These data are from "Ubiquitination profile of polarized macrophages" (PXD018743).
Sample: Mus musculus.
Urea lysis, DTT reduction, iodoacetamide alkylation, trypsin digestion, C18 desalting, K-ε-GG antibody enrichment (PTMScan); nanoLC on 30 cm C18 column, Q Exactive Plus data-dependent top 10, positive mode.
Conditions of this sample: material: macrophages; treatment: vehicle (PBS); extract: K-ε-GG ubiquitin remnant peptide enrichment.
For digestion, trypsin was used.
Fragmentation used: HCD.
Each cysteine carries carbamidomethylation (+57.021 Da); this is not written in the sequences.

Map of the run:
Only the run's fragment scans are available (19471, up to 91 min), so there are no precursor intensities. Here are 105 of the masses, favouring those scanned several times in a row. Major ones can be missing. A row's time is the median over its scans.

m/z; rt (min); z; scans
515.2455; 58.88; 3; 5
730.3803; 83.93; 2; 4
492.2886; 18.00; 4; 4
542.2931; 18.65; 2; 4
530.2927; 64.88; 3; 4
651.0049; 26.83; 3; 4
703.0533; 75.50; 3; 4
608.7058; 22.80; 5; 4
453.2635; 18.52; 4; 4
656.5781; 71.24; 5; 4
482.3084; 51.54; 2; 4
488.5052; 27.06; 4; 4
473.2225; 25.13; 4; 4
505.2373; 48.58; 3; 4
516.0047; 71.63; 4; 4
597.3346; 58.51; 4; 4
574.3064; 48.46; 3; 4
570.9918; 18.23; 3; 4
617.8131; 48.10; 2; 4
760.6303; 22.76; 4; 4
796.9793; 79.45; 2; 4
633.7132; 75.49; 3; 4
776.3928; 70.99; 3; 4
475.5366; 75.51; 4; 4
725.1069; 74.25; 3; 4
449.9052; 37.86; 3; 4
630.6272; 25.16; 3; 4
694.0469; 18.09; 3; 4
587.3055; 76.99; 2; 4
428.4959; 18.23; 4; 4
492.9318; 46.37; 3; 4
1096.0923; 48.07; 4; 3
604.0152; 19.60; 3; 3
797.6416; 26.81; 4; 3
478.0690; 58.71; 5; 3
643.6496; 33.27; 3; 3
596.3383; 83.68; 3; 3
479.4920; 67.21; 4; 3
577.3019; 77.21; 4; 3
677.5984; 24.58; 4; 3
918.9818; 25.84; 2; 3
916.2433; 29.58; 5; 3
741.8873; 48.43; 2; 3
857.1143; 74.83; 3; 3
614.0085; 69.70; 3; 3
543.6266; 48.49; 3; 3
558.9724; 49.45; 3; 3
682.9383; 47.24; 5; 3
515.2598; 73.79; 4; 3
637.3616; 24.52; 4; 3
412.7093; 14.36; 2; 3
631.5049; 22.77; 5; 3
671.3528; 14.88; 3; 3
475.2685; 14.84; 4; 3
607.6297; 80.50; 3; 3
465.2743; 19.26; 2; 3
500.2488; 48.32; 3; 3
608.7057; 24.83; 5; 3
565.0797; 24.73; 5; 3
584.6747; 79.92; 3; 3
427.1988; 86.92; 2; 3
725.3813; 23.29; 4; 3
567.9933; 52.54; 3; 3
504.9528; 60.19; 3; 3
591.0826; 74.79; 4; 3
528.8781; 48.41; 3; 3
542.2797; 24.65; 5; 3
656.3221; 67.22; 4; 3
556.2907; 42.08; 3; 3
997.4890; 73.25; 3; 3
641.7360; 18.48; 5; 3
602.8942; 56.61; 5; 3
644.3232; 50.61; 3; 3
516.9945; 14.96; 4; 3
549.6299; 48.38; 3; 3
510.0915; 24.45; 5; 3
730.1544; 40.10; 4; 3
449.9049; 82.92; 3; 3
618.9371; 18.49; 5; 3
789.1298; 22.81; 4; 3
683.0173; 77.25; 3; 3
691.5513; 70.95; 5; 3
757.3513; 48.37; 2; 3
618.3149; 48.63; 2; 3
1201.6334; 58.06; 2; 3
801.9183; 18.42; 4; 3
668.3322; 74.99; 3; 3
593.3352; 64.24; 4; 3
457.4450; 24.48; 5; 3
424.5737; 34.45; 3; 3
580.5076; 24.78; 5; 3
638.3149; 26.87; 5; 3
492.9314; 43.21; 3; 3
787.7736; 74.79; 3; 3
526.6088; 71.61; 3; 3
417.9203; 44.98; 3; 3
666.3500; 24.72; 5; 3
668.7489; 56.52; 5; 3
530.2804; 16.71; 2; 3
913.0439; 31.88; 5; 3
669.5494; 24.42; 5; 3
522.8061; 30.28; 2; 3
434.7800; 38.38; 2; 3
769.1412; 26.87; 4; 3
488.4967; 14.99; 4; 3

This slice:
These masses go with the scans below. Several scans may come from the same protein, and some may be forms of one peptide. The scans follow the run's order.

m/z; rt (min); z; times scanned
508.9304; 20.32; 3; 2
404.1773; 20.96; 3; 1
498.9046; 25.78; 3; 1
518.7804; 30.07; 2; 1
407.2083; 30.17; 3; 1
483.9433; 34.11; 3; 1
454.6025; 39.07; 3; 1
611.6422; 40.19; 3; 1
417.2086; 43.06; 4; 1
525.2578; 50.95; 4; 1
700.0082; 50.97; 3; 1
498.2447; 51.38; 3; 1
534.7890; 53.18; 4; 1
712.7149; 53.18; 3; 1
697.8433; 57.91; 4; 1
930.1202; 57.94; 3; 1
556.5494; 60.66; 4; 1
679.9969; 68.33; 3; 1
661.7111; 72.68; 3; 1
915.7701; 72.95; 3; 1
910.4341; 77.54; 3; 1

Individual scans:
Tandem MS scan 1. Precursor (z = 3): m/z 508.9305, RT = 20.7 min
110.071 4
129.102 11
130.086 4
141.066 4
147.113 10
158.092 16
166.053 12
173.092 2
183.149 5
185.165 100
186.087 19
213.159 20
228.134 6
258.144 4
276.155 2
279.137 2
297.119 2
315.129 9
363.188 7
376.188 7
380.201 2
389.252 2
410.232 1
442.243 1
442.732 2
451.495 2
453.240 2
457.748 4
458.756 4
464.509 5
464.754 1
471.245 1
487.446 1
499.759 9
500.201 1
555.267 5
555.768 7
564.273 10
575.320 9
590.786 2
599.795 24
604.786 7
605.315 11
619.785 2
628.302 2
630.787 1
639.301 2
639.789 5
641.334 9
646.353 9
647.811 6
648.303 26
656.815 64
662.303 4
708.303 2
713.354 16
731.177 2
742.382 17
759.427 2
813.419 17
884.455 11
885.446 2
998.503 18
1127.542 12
Call: VINAENAAHK[+114.0429]SEK, secure
Annotated peaks:
ion	m/z
H immonium	110.071
y1-H2O	129.102
y1-NH3	130.086
y1	147.113
internal-NA-CO	158.092
y3-H2O++	173.092
a2	185.165
internal-NA	186.087
b2	213.159
internal-IN	228.134
y2-H2O	258.144
y2	276.155
internal-NAE-H2O	297.119
internal-NAE	315.129
y3	363.188
internal-HK[+114.0429]	380.201
y7++	442.732
y8++	499.759
y9-H2O++	555.267
y9-NH3++	555.768
y9++	564.273
y10-H2O++	590.786
y10++	599.795
y11-H2O++	647.811
y11-NH3++	648.303
y11++	656.815
y12++	713.354
y5	742.382
y6	813.419
y7	884.455
y8	998.503
y9	1127.542

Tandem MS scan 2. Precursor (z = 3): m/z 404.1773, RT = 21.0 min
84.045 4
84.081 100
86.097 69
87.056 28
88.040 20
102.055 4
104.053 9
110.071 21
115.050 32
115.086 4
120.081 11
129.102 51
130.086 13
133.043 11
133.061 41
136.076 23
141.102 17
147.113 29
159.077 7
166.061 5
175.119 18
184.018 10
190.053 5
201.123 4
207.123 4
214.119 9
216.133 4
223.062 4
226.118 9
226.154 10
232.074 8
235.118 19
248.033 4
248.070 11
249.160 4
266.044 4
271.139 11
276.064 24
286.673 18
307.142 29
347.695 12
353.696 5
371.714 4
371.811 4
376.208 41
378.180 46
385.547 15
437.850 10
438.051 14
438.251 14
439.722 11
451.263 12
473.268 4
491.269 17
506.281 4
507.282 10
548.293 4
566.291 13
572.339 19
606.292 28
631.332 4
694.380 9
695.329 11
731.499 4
Call: DCSK[+114.0429]DLACK, probable
Annotated peaks:
ion	m/z
K-NH3 immonium	84.081
L/I immonium	86.097
a1	88.040
y1-H2O	129.102
y1-NH3	130.086
C(cam) immonium	133.043
y1	147.113
a2	248.070
b2	276.064
y2	307.142
y3	378.180
y4	491.269
y5	606.292

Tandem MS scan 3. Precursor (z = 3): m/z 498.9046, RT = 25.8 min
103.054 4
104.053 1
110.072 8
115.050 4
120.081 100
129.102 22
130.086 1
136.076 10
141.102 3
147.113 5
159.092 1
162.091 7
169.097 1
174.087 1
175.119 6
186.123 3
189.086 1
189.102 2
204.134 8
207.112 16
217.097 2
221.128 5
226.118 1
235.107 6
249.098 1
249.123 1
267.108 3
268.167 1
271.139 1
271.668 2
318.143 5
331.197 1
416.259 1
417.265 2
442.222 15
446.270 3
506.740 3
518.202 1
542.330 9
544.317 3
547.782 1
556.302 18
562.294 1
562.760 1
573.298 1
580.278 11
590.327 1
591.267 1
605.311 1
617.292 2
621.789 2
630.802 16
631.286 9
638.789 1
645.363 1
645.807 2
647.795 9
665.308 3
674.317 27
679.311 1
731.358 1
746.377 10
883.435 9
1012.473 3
Call: FSTFEHDGQK[+114.0429]GK, secure
Annotated peaks:
ion	m/z
H immonium	110.072
F immonium	120.081
y1-H2O	129.102
y1-NH3	130.086
y1	147.113
y2-H2O	186.123
internal-ST	189.086
y2	204.134
a2	207.112
b2-H2O	217.097
internal-TF-CO	221.128
b2	235.107
internal-EH-H2O	249.098
internal-TF	249.123
internal-EH	267.108
b3-H2O	318.143
y7++	442.222
y3	446.270
y8++	506.740
y9++	580.278
y10-H2O++	621.789
y10++	630.802
y11-H2O++	665.308
y11++	674.317
y6	746.377
y7	883.435
y8	1012.473

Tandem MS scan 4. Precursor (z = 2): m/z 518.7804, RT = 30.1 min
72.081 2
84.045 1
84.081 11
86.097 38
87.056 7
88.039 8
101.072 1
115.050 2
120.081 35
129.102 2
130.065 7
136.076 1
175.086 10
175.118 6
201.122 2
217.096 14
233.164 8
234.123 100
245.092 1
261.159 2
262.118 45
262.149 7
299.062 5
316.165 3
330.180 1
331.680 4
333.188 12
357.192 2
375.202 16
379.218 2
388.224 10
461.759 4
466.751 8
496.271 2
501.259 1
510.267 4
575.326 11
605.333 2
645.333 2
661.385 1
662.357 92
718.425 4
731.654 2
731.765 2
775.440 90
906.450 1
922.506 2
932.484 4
Call: NFISK[+114.0429]ASR, secure
Annotated peaks:
ion	m/z
L/I immonium	86.097
a1	87.056
F immonium	120.081
y1	175.118
internal-IS	201.122
internal-FI-CO	233.164
a2	234.123
b2-NH3	245.092
internal-FI	261.159
b2	262.118
y2	262.149
y3-NH3	316.165
y5++	331.680
y3	333.188
b3-H2O	357.192
b3	375.202
y6-H2O++	379.218
y6++	388.224
y7++	461.759
precursor-NH3++	510.267
y4	575.326
y5-NH3	645.333
y5	662.357
y6	775.440
y7	922.506

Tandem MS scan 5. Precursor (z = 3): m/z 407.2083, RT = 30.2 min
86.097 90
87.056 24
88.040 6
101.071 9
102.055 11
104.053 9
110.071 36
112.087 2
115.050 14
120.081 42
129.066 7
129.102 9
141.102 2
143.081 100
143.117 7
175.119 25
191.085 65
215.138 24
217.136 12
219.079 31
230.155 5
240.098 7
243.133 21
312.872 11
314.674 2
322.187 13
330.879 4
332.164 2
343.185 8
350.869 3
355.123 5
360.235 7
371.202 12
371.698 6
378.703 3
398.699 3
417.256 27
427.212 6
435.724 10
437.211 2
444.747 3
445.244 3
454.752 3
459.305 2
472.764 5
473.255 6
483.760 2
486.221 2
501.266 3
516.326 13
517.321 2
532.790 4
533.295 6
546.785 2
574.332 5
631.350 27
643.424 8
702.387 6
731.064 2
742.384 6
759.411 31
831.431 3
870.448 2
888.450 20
Call: SMIEQDVK[+114.0429]R, secure
Annotated peaks:
ion	m/z
L/I immonium	86.097
D immonium	88.040
Q immonium	101.071
E immonium	102.055
M immonium	104.053
R-NH3 immonium	112.087
y1	175.119
a2	191.085
internal-IE-CO	215.138
b2	219.079
internal-IE	243.133
b3	332.164
y5-H2O++	371.202
y5-NH3++	371.698
y2	417.256
y6-H2O++	435.724
internal-IEQD	486.221
y7++	501.266
y3	516.326
y4	631.350
y5-NH3	742.384
y5	759.411
y6-H2O	870.448
y6	888.450

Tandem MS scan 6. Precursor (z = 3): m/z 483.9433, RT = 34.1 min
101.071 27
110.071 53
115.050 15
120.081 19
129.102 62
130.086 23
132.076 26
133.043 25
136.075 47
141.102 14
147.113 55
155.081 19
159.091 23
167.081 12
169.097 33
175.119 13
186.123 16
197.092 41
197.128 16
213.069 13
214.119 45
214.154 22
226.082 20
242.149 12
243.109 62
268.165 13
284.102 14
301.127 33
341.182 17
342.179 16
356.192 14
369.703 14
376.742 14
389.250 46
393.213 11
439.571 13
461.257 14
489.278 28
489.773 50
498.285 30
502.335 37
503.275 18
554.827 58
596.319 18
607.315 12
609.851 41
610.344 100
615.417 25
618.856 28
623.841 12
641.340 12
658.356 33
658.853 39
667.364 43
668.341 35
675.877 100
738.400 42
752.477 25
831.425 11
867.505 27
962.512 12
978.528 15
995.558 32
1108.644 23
Call: VNQIQDHLLK[+114.0429]K, secure
Annotated peaks:
ion	m/z
Q immonium	101.071
H immonium	110.071
y1-H2O	129.102
y1-NH3	130.086
y1	147.113
a2	186.123
b2-NH3	197.092
b2	214.119
internal-QI-CO	214.154
internal-QI	242.149
internal-NQ	243.109
b3	342.179
internal-NQI	356.192
y5++	376.742
y2	389.250
y7-H2O++	489.278
y7-NH3++	489.773
y7++	498.285
y3	502.335
y8++	554.827
y9-H2O++	609.851
y9-NH3++	610.344
y4	615.417
y9++	618.856
y10-NH3++	667.364
y10++	675.877
y5	752.477
y6	867.505
y7-NH3	978.528
y7	995.558
y8	1108.644

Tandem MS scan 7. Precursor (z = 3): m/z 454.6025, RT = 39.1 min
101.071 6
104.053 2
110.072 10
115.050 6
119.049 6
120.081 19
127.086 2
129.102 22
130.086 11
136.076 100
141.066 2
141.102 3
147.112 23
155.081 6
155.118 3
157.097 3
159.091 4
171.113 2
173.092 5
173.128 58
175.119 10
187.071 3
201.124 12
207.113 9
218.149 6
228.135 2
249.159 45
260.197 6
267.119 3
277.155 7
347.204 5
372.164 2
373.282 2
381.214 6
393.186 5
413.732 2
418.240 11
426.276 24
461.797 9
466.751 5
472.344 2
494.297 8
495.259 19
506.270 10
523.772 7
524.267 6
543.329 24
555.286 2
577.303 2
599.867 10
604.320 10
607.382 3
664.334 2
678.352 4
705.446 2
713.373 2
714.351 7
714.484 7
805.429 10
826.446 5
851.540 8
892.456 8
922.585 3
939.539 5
Call: YIYAHK[+114.0429]VLLK, secure
Annotated peaks:
ion	m/z
H immonium	110.072
y1-H2O	129.102
y1-NH3	130.086
Y immonium	136.076
y1	147.112
a2	249.159
y2	260.197
b2	277.155
internal-YAH	372.164
y3	373.282
y6++	426.276
y7++	461.797
y4	472.344
b7++	495.259
y8++	543.329
y9++	599.867
y5	714.484
y6	851.540
y7	922.585

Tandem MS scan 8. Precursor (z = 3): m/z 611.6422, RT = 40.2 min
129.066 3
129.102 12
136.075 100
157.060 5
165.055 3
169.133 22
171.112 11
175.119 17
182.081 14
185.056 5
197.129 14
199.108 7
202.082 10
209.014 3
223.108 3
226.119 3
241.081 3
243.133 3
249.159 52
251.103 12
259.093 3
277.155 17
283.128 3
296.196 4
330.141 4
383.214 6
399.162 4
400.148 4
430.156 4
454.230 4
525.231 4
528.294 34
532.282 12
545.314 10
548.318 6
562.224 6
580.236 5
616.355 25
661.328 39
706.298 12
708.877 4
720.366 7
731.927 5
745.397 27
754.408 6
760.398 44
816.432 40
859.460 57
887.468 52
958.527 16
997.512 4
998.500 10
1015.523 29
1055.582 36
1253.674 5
Call: SNQSYPTPVVVEK[+114.0429]DR, secure
Annotated peaks:
ion	m/z
Y immonium	136.075
internal-PV-CO	169.133
internal-PT-CO	171.112
y1	175.119
b2-NH3	185.056
internal-PV	197.129
internal-PT	199.108
b2	202.082
internal-SY-CO	223.108
internal-SY	251.103
internal-PVV	296.196
b3	330.141
b4-H2O	399.162
b4-NH3	400.148
y8++	528.294
y3	532.282
b5-H2O	562.224
b5	580.236
y4	661.328
y11++	708.877
y5	760.398
y13++	816.432
y6	859.460
y7	958.527
y8	1055.582
y10	1253.674

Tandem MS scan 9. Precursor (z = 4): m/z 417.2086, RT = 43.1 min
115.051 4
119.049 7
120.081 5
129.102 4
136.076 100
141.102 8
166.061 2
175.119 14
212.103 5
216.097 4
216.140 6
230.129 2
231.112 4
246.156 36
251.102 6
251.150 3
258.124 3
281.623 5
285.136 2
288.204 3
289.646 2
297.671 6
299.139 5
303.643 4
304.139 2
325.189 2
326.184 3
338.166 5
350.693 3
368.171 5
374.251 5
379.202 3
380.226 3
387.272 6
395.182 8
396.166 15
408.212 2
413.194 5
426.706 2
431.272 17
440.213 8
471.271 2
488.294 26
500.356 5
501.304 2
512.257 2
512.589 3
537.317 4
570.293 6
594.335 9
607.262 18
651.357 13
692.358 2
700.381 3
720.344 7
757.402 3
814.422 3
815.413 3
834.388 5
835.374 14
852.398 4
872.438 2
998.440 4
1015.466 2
Call: QFHPNLDYYK[+114.0429]AR, secure
Annotated peaks:
ion	m/z
F immonium	120.081
Y immonium	136.076
y1	175.119
internal-PN	212.103
y2	246.156
b2-H2O	258.124
internal-FH	285.136
b5-H2O++	303.643
b5-NH3++	304.139
internal-PNL	325.189
y4++	326.184
b3-H2O	395.182
b3-NH3	396.166
b3	413.194
b7++	426.706
internal-PNLD	440.213
y3-NH3	471.271
y3	488.294
b5-NH3	607.262
y4	651.357
b6-NH3	720.344
y5	814.422
b7-H2O	834.388
b7-NH3	835.374
b7	852.398
b8-NH3	998.440
b8	1015.466

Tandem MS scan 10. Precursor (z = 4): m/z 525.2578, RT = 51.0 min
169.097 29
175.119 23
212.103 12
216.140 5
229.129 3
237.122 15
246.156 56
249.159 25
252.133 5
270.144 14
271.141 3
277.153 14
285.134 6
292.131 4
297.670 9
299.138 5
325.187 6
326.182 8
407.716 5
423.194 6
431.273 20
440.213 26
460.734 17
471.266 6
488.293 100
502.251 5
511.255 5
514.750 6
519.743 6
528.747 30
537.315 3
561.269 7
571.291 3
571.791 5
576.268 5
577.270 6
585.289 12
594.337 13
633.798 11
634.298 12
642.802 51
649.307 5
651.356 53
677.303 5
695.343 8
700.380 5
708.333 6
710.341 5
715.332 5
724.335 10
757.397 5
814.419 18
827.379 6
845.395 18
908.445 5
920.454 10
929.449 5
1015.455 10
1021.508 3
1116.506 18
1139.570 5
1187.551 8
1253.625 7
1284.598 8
Relative to scan 9, this peptide measures about 432.20 Da heavier. The peaks in common include scan 9's y1, y2, y3, y4, y4++ and y5. Shifted by that mass, divided by the ion's charge: that scan's b3 to 845.395 (b7 here), b7 to 1284.598 (b11 here), b7++ to 642.802 (b11++ here).
Call: PATYQFHPNLDYYK[+114.0429]AR, secure
Annotated peaks:
ion	m/z
b2	169.097
y1	175.119
internal-PN	212.103
y2-NH3	229.129
y2	246.156
b3-H2O	252.133
b3	270.144
internal-FH	285.134
internal-YQ	292.131
internal-PNL	325.187
y4++	326.182
y5++	407.716
internal-PNLD	440.213
y3-NH3	471.266
y3	488.293
b9-H2O++	519.743
b9++	528.747
b5	561.269
b10++	585.289
b11-H2O++	633.798
b11-H2O++ isotope	634.298
b11++	642.802
y4	651.356
b6	708.333
b12-H2O++	715.332
b12++	724.335
y5	814.419
b7-H2O	827.379
b7	845.395
y6	929.449
y9	1253.625
b11	1284.598

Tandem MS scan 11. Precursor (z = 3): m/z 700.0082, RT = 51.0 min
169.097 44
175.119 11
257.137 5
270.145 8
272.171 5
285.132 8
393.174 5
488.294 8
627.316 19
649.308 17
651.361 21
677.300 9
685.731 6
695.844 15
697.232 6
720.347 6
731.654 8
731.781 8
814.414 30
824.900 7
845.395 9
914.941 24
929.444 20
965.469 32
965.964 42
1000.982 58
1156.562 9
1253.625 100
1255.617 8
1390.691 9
The same neutral mass as scan 10, at another charge and at about the same time. Recurring here: that scan's b3, b7, y1, y3, y4, y5, y6 and y9.
Call: PATYQFHPNLDYYK[+114.0429]AR, secure
Annotated peaks:
ion	m/z
b2	169.097
y1	175.119
internal-FH-CO	257.137
b3	270.145
internal-FH	285.132
internal-TYQ	393.174
y3	488.294
y9++	627.316
y4	651.361
y10++	695.844
y5	814.414
y12-NH3++	824.900
b7	845.395
y13++	914.941
y6	929.444
y14++	965.469
y14++ isotope	965.964
y15++	1000.982
y8	1156.562
y9	1253.625
y10	1390.691

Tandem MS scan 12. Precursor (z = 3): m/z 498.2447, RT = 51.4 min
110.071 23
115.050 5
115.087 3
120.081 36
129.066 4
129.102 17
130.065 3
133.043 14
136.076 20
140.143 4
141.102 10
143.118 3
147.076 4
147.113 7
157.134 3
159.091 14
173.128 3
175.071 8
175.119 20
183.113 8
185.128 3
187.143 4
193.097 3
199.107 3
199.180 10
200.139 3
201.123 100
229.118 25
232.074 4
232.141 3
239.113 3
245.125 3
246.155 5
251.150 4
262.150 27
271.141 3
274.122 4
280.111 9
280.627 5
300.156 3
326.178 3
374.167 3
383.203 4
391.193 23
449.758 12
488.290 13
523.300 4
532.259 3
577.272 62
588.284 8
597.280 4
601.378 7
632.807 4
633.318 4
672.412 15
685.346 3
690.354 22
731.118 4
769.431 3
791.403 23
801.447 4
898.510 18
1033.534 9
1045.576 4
Call: DLACK[+114.0429]TLWESR, secure
Annotated peaks:
ion	m/z
C(cam) immonium	133.043
internal-LA-CO	157.134
W immonium	159.091
y1	175.119
internal-LA	185.128
a2	201.123
b2	229.118
internal-AC	232.074
y2-NH3	245.125
y2	262.150
y4-NH3++	280.627
b3	300.156
y3-NH3	374.167
y3	391.193
y4	577.272
y8-H2O++	588.284
y9++	632.807
y5	690.354
y6	791.403
y7	1033.534

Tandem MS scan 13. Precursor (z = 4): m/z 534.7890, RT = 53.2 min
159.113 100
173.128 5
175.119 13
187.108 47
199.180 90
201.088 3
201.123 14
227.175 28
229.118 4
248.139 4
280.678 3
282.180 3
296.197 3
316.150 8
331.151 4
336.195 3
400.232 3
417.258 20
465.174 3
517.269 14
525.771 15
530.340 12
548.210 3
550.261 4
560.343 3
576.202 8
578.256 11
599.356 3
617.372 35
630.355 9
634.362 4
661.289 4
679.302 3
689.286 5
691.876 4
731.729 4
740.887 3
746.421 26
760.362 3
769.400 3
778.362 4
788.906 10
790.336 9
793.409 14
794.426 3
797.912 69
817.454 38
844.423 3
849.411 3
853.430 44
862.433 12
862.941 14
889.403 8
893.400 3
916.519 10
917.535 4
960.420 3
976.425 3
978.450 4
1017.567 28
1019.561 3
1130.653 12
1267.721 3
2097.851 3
Call: LLSVEPDDHLTVAESLK[+114.0429]R, secure
Annotated peaks:
ion	m/z
internal-SV-CO	159.113
internal-LS-CO	173.128
y1	175.119
internal-SV	187.108
a2	199.180
internal-AE	201.088
internal-LS	201.123
b2	227.175
internal-VE	229.118
b3-H2O	296.197
internal-SVE	316.150
y2-NH3	400.232
y2	417.258
internal-PDDH	465.174
y3	530.340
internal-PDDHL	578.256
y4-H2O	599.356
y4	617.372
y10++	634.362
internal-PDDHLT	679.302
y11++	691.876
y5	746.421
y13-H2O++	788.906
y13++	797.912
y6	817.454
y14-H2O++	853.430
y14++	862.433
y14++ isotope	862.941
y7	916.519
y8	1017.567
y9	1130.653
y10	1267.721

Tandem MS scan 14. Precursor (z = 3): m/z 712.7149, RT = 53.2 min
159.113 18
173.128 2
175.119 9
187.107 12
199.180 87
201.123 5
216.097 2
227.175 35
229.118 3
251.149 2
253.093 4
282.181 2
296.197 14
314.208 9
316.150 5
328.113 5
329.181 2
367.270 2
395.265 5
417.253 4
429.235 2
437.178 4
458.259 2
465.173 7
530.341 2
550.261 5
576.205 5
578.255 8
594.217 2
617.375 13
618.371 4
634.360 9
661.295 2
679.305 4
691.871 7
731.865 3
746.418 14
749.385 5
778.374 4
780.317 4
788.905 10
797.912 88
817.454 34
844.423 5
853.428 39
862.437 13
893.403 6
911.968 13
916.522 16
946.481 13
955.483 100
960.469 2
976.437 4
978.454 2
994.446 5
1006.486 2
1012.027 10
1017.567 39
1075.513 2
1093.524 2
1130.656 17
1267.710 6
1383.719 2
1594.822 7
Same neutral mass as scan 13, at another charge and at about the same time. Recurring here: that scan's y7, y8, y9, y10, y10++, y11++, y13++ and y14++.
Call: LLSVEPDDHLTVAESLK[+114.0429]R, secure
Annotated peaks:
ion	m/z
internal-SV-CO	159.113
internal-LS-CO	173.128
y1	175.119
internal-SV	187.107
a2	199.180
internal-LS	201.123
b2	227.175
internal-VE	229.118
internal-HL	251.149
internal-DH	253.093
b3-H2O	296.197
b3	314.208
internal-SVE	316.150
internal-PDD	328.113
b4-H2O	395.265
y2	417.253
internal-LSVE	429.235
internal-PDDH	465.173
y3	530.341
internal-PDDHL	578.255
y4	617.375
y10++	634.360
internal-PDDHLT	679.305
y11++	691.871
y5	746.418
y12++	749.385
y13-H2O++	788.905
y13++	797.912
y6	817.454
y14-H2O++	853.428
y14++	862.437
y15++	911.968
y7	916.522
y16-H2O++	946.481
y16++	955.483
b9	1006.486
y17++	1012.027
y8	1017.567
y9	1130.656
y10	1267.710
y13	1594.822

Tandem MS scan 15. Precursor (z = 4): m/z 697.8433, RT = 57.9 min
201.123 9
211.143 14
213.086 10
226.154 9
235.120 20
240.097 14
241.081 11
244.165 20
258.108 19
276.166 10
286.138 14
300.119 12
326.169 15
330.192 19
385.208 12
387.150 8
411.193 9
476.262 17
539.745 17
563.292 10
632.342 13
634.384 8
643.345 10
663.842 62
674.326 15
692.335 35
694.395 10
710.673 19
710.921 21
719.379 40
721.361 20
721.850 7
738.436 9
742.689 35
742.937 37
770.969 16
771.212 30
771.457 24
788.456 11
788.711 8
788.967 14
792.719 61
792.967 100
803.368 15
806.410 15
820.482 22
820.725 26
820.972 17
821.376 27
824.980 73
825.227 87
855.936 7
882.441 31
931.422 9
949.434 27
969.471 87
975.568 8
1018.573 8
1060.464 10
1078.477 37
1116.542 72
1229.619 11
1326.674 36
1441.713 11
Call: HPLQSEEQEVGIDPLFSYSNK[+114.0429]TR, secure
Annotated peaks:
ion	m/z
internal-PL	211.143
internal-DP	213.086
b2	235.120
internal-EQ-H2O	240.097
internal-EQ	258.108
y2	276.166
internal-EVG	286.138
internal-IDP	326.169
b3-H2O	330.192
internal-VGID	385.208
internal-EEQ	387.150
b7++	411.193
b4	476.262
b9++	539.745
b5	563.292
y4	632.342
y10++	663.842
b12++	674.326
b6	692.335
y5	719.379
y11++	721.361
y18+++	742.689
b7-H2O	803.368
y13++	806.410
b7	821.376
y14++	855.936
y6	882.441
b8-H2O	931.422
b8	949.434
y7	969.471
b9-H2O	1060.464
b9	1078.477
y8	1116.542
y9	1229.619
y10	1326.674
y11	1441.713

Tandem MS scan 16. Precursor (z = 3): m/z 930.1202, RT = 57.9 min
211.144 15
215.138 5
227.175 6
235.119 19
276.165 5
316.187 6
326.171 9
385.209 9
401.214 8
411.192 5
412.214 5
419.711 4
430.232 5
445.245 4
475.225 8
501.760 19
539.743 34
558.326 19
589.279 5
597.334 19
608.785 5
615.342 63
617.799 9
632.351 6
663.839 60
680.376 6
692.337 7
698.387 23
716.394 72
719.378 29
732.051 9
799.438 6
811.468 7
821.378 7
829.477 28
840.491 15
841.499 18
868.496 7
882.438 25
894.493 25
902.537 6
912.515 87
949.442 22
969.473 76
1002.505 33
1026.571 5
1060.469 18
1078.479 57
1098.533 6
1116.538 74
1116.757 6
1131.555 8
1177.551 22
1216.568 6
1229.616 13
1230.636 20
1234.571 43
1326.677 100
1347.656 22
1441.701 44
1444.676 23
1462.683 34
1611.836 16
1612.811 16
The same neutral mass as scan 15, in a different charge state and at about the same time. Recurring here: scan 15's y5, y6, y7, y8, y9, y10, y10++ and y11.
Call: HPLQSEEQEVGIDPLFSYSNK[+114.0429]TR, secure
Annotated peaks:
ion	m/z
internal-PL	211.144
b2	235.119
y2	276.165
internal-IDP	326.171
internal-VGID	385.209
b7++	411.192
internal-PLFS	445.245
b8++	475.225
b9++	539.743
b10++	589.279
b11-H2O++	608.785
b11++	617.799
y4	632.351
y10++	663.839
b6	692.337
y5	719.378
b7	821.378
y6	882.438
b8	949.442
y7	969.473
b9-H2O	1060.469
b9	1078.479
y8-H2O	1098.533
y8	1116.538
b10	1177.551
b11-H2O	1216.568
y9	1229.616
b11	1234.571
y10	1326.677
b12	1347.656
y11	1441.701
b13-H2O	1444.676
b13	1462.683
y13	1611.836

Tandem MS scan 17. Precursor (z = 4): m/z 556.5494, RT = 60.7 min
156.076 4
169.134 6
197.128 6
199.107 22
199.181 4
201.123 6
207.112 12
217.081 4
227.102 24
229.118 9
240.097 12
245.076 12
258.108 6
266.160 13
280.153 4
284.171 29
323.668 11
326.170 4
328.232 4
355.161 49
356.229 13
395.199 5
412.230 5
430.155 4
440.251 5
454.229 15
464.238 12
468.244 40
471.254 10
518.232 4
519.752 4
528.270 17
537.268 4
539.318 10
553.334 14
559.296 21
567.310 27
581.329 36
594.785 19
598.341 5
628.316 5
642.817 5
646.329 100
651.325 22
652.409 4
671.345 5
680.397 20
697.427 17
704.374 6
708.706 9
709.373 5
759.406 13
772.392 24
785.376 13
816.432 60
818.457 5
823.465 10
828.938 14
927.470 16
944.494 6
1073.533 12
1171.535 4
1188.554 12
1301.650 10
Call: VPEQLLK[+114.0429]LDEQGLSFQHK, secure
Annotated peaks:
ion	m/z
a2	169.134
b2	197.128
internal-PE-CO	199.107
internal-LS	201.123
internal-DE-CO	217.081
internal-PE	227.102
internal-LD	229.118
internal-EQ-H2O	240.097
internal-DE	245.076
internal-EQ	258.108
y2-H2O	266.160
y4++	280.153
y2	284.171
y5++	323.668
b3	326.170
internal-LK[+114.0429]-CO	328.232
internal-PEQ	355.161
internal-LK[+114.0429]	356.229
y3-NH3	395.199
y3	412.230
internal-DEQG	430.155
b4	454.229
y8-NH3++	464.238
internal-PEQL	468.244
internal-K[+114.0429]LD	471.254
y9-H2O++	528.270
y9++	537.268
a5	539.318
y4	559.296
b5	567.310
internal-PEQLL	581.329
y10++	594.785
y5-H2O	628.316
y11-NH3++	642.817
y5	646.329
y11++	651.325
b6	680.397
b11++	704.374
y17+++	708.706
y6	759.406
y12++	772.392
y7	816.432
internal-PEQLLK[+114.0429]	823.465
y13++	828.938
y8-NH3	927.470
y8	944.494
y9	1073.533
y10-NH3	1171.535
y10	1188.554
y11	1301.650

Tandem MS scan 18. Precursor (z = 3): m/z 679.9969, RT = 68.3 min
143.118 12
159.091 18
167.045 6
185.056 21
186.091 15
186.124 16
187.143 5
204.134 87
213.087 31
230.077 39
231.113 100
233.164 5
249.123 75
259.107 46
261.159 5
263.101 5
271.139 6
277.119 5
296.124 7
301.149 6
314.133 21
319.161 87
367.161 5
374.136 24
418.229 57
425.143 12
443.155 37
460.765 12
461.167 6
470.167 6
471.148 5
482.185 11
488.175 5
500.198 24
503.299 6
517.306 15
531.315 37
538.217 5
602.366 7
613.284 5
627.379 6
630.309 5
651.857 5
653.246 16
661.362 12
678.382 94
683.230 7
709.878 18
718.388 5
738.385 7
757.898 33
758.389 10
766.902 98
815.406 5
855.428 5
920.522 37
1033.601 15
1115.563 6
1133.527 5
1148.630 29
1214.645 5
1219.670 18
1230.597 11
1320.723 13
Call: EFDNPDTADLK[+114.0429]FLVDGK, secure
Annotated peaks:
ion	m/z
y2-H2O	186.124
y2	204.134
internal-PD	213.087
internal-DN	230.077
internal-FL-CO	233.164
a2	249.123
b2-H2O	259.107
internal-FL	261.159
internal-FD	263.101
b2	277.119
internal-PDT-H2O	296.124
y3-H2O	301.149
internal-PDT	314.133
y3	319.161
b3-H2O	374.136
y4	418.229
y7++	460.765
b4-H2O	488.175
internal-PDTAD	500.198
internal-LK[+114.0429]F	503.299
y8++	517.306
y5	531.315
internal-K[+114.0429]FLV	602.366
internal-PDTADL	613.284
y11-H2O++	651.857
y6-NH3	661.362
y6	678.382
y13-H2O++	757.898
y13-NH3++	758.389
y13++	766.902
y14-NH3++	815.406
y7	920.522
y8	1033.601
y9	1148.630
y10	1219.670
y11	1320.723

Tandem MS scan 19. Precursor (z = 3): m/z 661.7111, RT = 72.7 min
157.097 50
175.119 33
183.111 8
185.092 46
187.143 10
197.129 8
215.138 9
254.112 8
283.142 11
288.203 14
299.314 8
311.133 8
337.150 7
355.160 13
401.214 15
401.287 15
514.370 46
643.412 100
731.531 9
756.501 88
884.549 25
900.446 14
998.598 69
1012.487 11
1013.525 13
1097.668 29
Call: SPSTLTGK[+114.0429]VNQLELILR, secure
Annotated peaks:
ion	m/z
a2	157.097
y1	175.119
b2	185.092
internal-TL-CO	187.143
internal-TL-H2O	197.129
internal-TL	215.138
b3-H2O	254.112
y2	288.203
b4-H2O	355.160
internal-TGK[+114.0429]	401.214
y3	401.287
y4	514.370
y5	643.412
y6	756.501
y7	884.549
y8	998.598
y9	1097.668

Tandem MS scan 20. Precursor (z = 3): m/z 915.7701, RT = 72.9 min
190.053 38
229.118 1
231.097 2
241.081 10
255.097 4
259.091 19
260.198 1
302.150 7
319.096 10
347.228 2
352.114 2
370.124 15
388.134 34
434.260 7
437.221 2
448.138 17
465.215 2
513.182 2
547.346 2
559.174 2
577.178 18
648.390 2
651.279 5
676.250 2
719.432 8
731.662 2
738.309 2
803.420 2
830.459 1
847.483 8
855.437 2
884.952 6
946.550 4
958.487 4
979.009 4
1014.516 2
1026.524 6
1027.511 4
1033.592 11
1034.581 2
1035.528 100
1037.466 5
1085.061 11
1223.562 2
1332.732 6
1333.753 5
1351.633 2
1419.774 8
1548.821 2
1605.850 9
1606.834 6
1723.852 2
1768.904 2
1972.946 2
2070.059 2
Call: [+42.0106]-M[+15.9949]EEEVPGFYGESGK[+114.0429]SVQATLSSLK, secure
Annotated peaks:
ion	m/z
b1	190.053
internal-EV	229.118
internal-EE-CO	231.097
internal-EE-H2O	241.081
b2-CH4SO	255.097
internal-EE	259.091
y2	260.198
internal-PGF	302.150
b2	319.096
y3	347.228
internal-EEE-H2O	370.124
internal-EEE	388.134
y4	434.260
b3	448.138
internal-PGFY	465.215
b4-CH4SO	513.182
y5	547.346
b4-H2O	559.174
b4	577.178
y6	648.390
internal-PGFYGE	651.279
b5	676.250
y7	719.432
y15++	803.420
y8-NH3	830.459
y8	847.483
y16++	884.952
y9	946.550
y17++	958.487
y19-H2O++	1026.524
y10	1033.592
y19++	1035.528
y20++	1085.061
y12	1332.732
y13	1419.774
y14	1548.821
y15	1605.850
y16	1768.904
y19	2070.059

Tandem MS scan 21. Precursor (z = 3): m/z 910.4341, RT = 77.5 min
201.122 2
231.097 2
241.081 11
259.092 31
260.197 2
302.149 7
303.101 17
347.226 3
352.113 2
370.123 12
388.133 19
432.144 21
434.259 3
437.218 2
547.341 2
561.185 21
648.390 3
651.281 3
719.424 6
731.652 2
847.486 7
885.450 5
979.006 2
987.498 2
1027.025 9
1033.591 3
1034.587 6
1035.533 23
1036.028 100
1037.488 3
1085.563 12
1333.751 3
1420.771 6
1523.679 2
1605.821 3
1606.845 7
Compared with scan 20, the neutral mass is about 16.01 Da lighter. Recurring here: scan 20's y4, y5, y6, y7, y8, y10, y15 and y19++.
Call: [+42.0106]-MEEEVPGFYGESGK[+114.0429]SVQATLSSLK, secure
Annotated peaks:
ion	m/z
y2	260.197
internal-PGF	302.149
b2	303.101
y3	347.226
internal-EEE-H2O	370.123
internal-EEE	388.133
b3	432.144
y4	434.259
y5	547.341
b4	561.185
y6	648.390
y7	719.424
y8	847.486
y19-NH3++	1027.025
y10	1033.591
y19++	1035.533
y15	1605.821

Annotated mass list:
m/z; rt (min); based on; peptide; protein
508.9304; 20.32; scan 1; VINAENAAHK[+114.0429]SEK; Sipa1l2 (or a close relative)
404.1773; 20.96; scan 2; DCSK[+114.0429]DLACK; Sipa1l2
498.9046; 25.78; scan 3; FSTFEHDGQK[+114.0429]GK; Tbc1d5
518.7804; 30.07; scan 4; NFISK[+114.0429]ASR; Rcbtb2
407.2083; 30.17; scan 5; SMIEQDVK[+114.0429]R; Tbc1d5
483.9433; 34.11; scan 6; VNQIQDHLLK[+114.0429]K; Tbc1d5
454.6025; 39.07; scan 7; YIYAHK[+114.0429]VLLK; Rcbtb2
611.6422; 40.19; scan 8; SNQSYPTPVVVEK[+114.0429]DR; Rcbtb2
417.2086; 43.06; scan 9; QFHPNLDYYK[+114.0429]AR; Tbc1d5
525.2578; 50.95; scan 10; PATYQFHPNLDYYK[+114.0429]AR; Tbc1d5
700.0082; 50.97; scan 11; PATYQFHPNLDYYK[+114.0429]AR; Tbc1d5
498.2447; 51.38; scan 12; DLACK[+114.0429]TLWESR; Sipa1l2
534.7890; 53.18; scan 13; LLSVEPDDHLTVAESLK[+114.0429]R; Rcbtb2
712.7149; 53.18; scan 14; LLSVEPDDHLTVAESLK[+114.0429]R; Rcbtb2
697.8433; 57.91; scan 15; HPLQSEEQEVGIDPLFSYSNK[+114.0429]TR; Tbc1d5
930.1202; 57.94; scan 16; HPLQSEEQEVGIDPLFSYSNK[+114.0429]TR; Tbc1d5
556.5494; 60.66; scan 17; VPEQLLK[+114.0429]LDEQGLSFQHK; Sipa1l2
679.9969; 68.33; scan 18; EFDNPDTADLK[+114.0429]FLVDGK; Rcbtb2
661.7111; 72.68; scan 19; SPSTLTGK[+114.0429]VNQLELILR; Sipa1l2
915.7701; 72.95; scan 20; [+42.0106]-M[+15.9949]EEEVPGFYGESGK[+114.0429]SVQATLSSLK; Rcbtb2
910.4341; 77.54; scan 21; [+42.0106]-MEEEVPGFYGESGK[+114.0429]SVQATLSSLK; Rcbtb2

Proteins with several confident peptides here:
- Scans 1, 2, 12, 17 and 19: 5 peptides of Signal-induced proliferation-associated 1-like protein 2 (Sipa1l2, Q80TE4). These scans cover residues 89-103, 592-609, 785-797 and 1650-1666 of its 1722 residues. 1 of the peptides could also come from a close relative.
- Scans 3, 5, 6, 9, 10, 11, 15 and 16: 6 peptides of TBC1 domain family member 5 (Tbc1d5, Q80XQ2). These scans cover residues 10-32, 161-169, 265-276, 301-311 and 420-435 of its 815 residues.
- Scans 4, 7, 8, 13, 14, 18, 20 and 21: 6 peptides of RCC1 and BTB domain-containing protein 2 (Rcbtb2, Q99LJ7). These scans cover residues 1-24, 295-309, 369-413 and 538-545 of its 551 residues.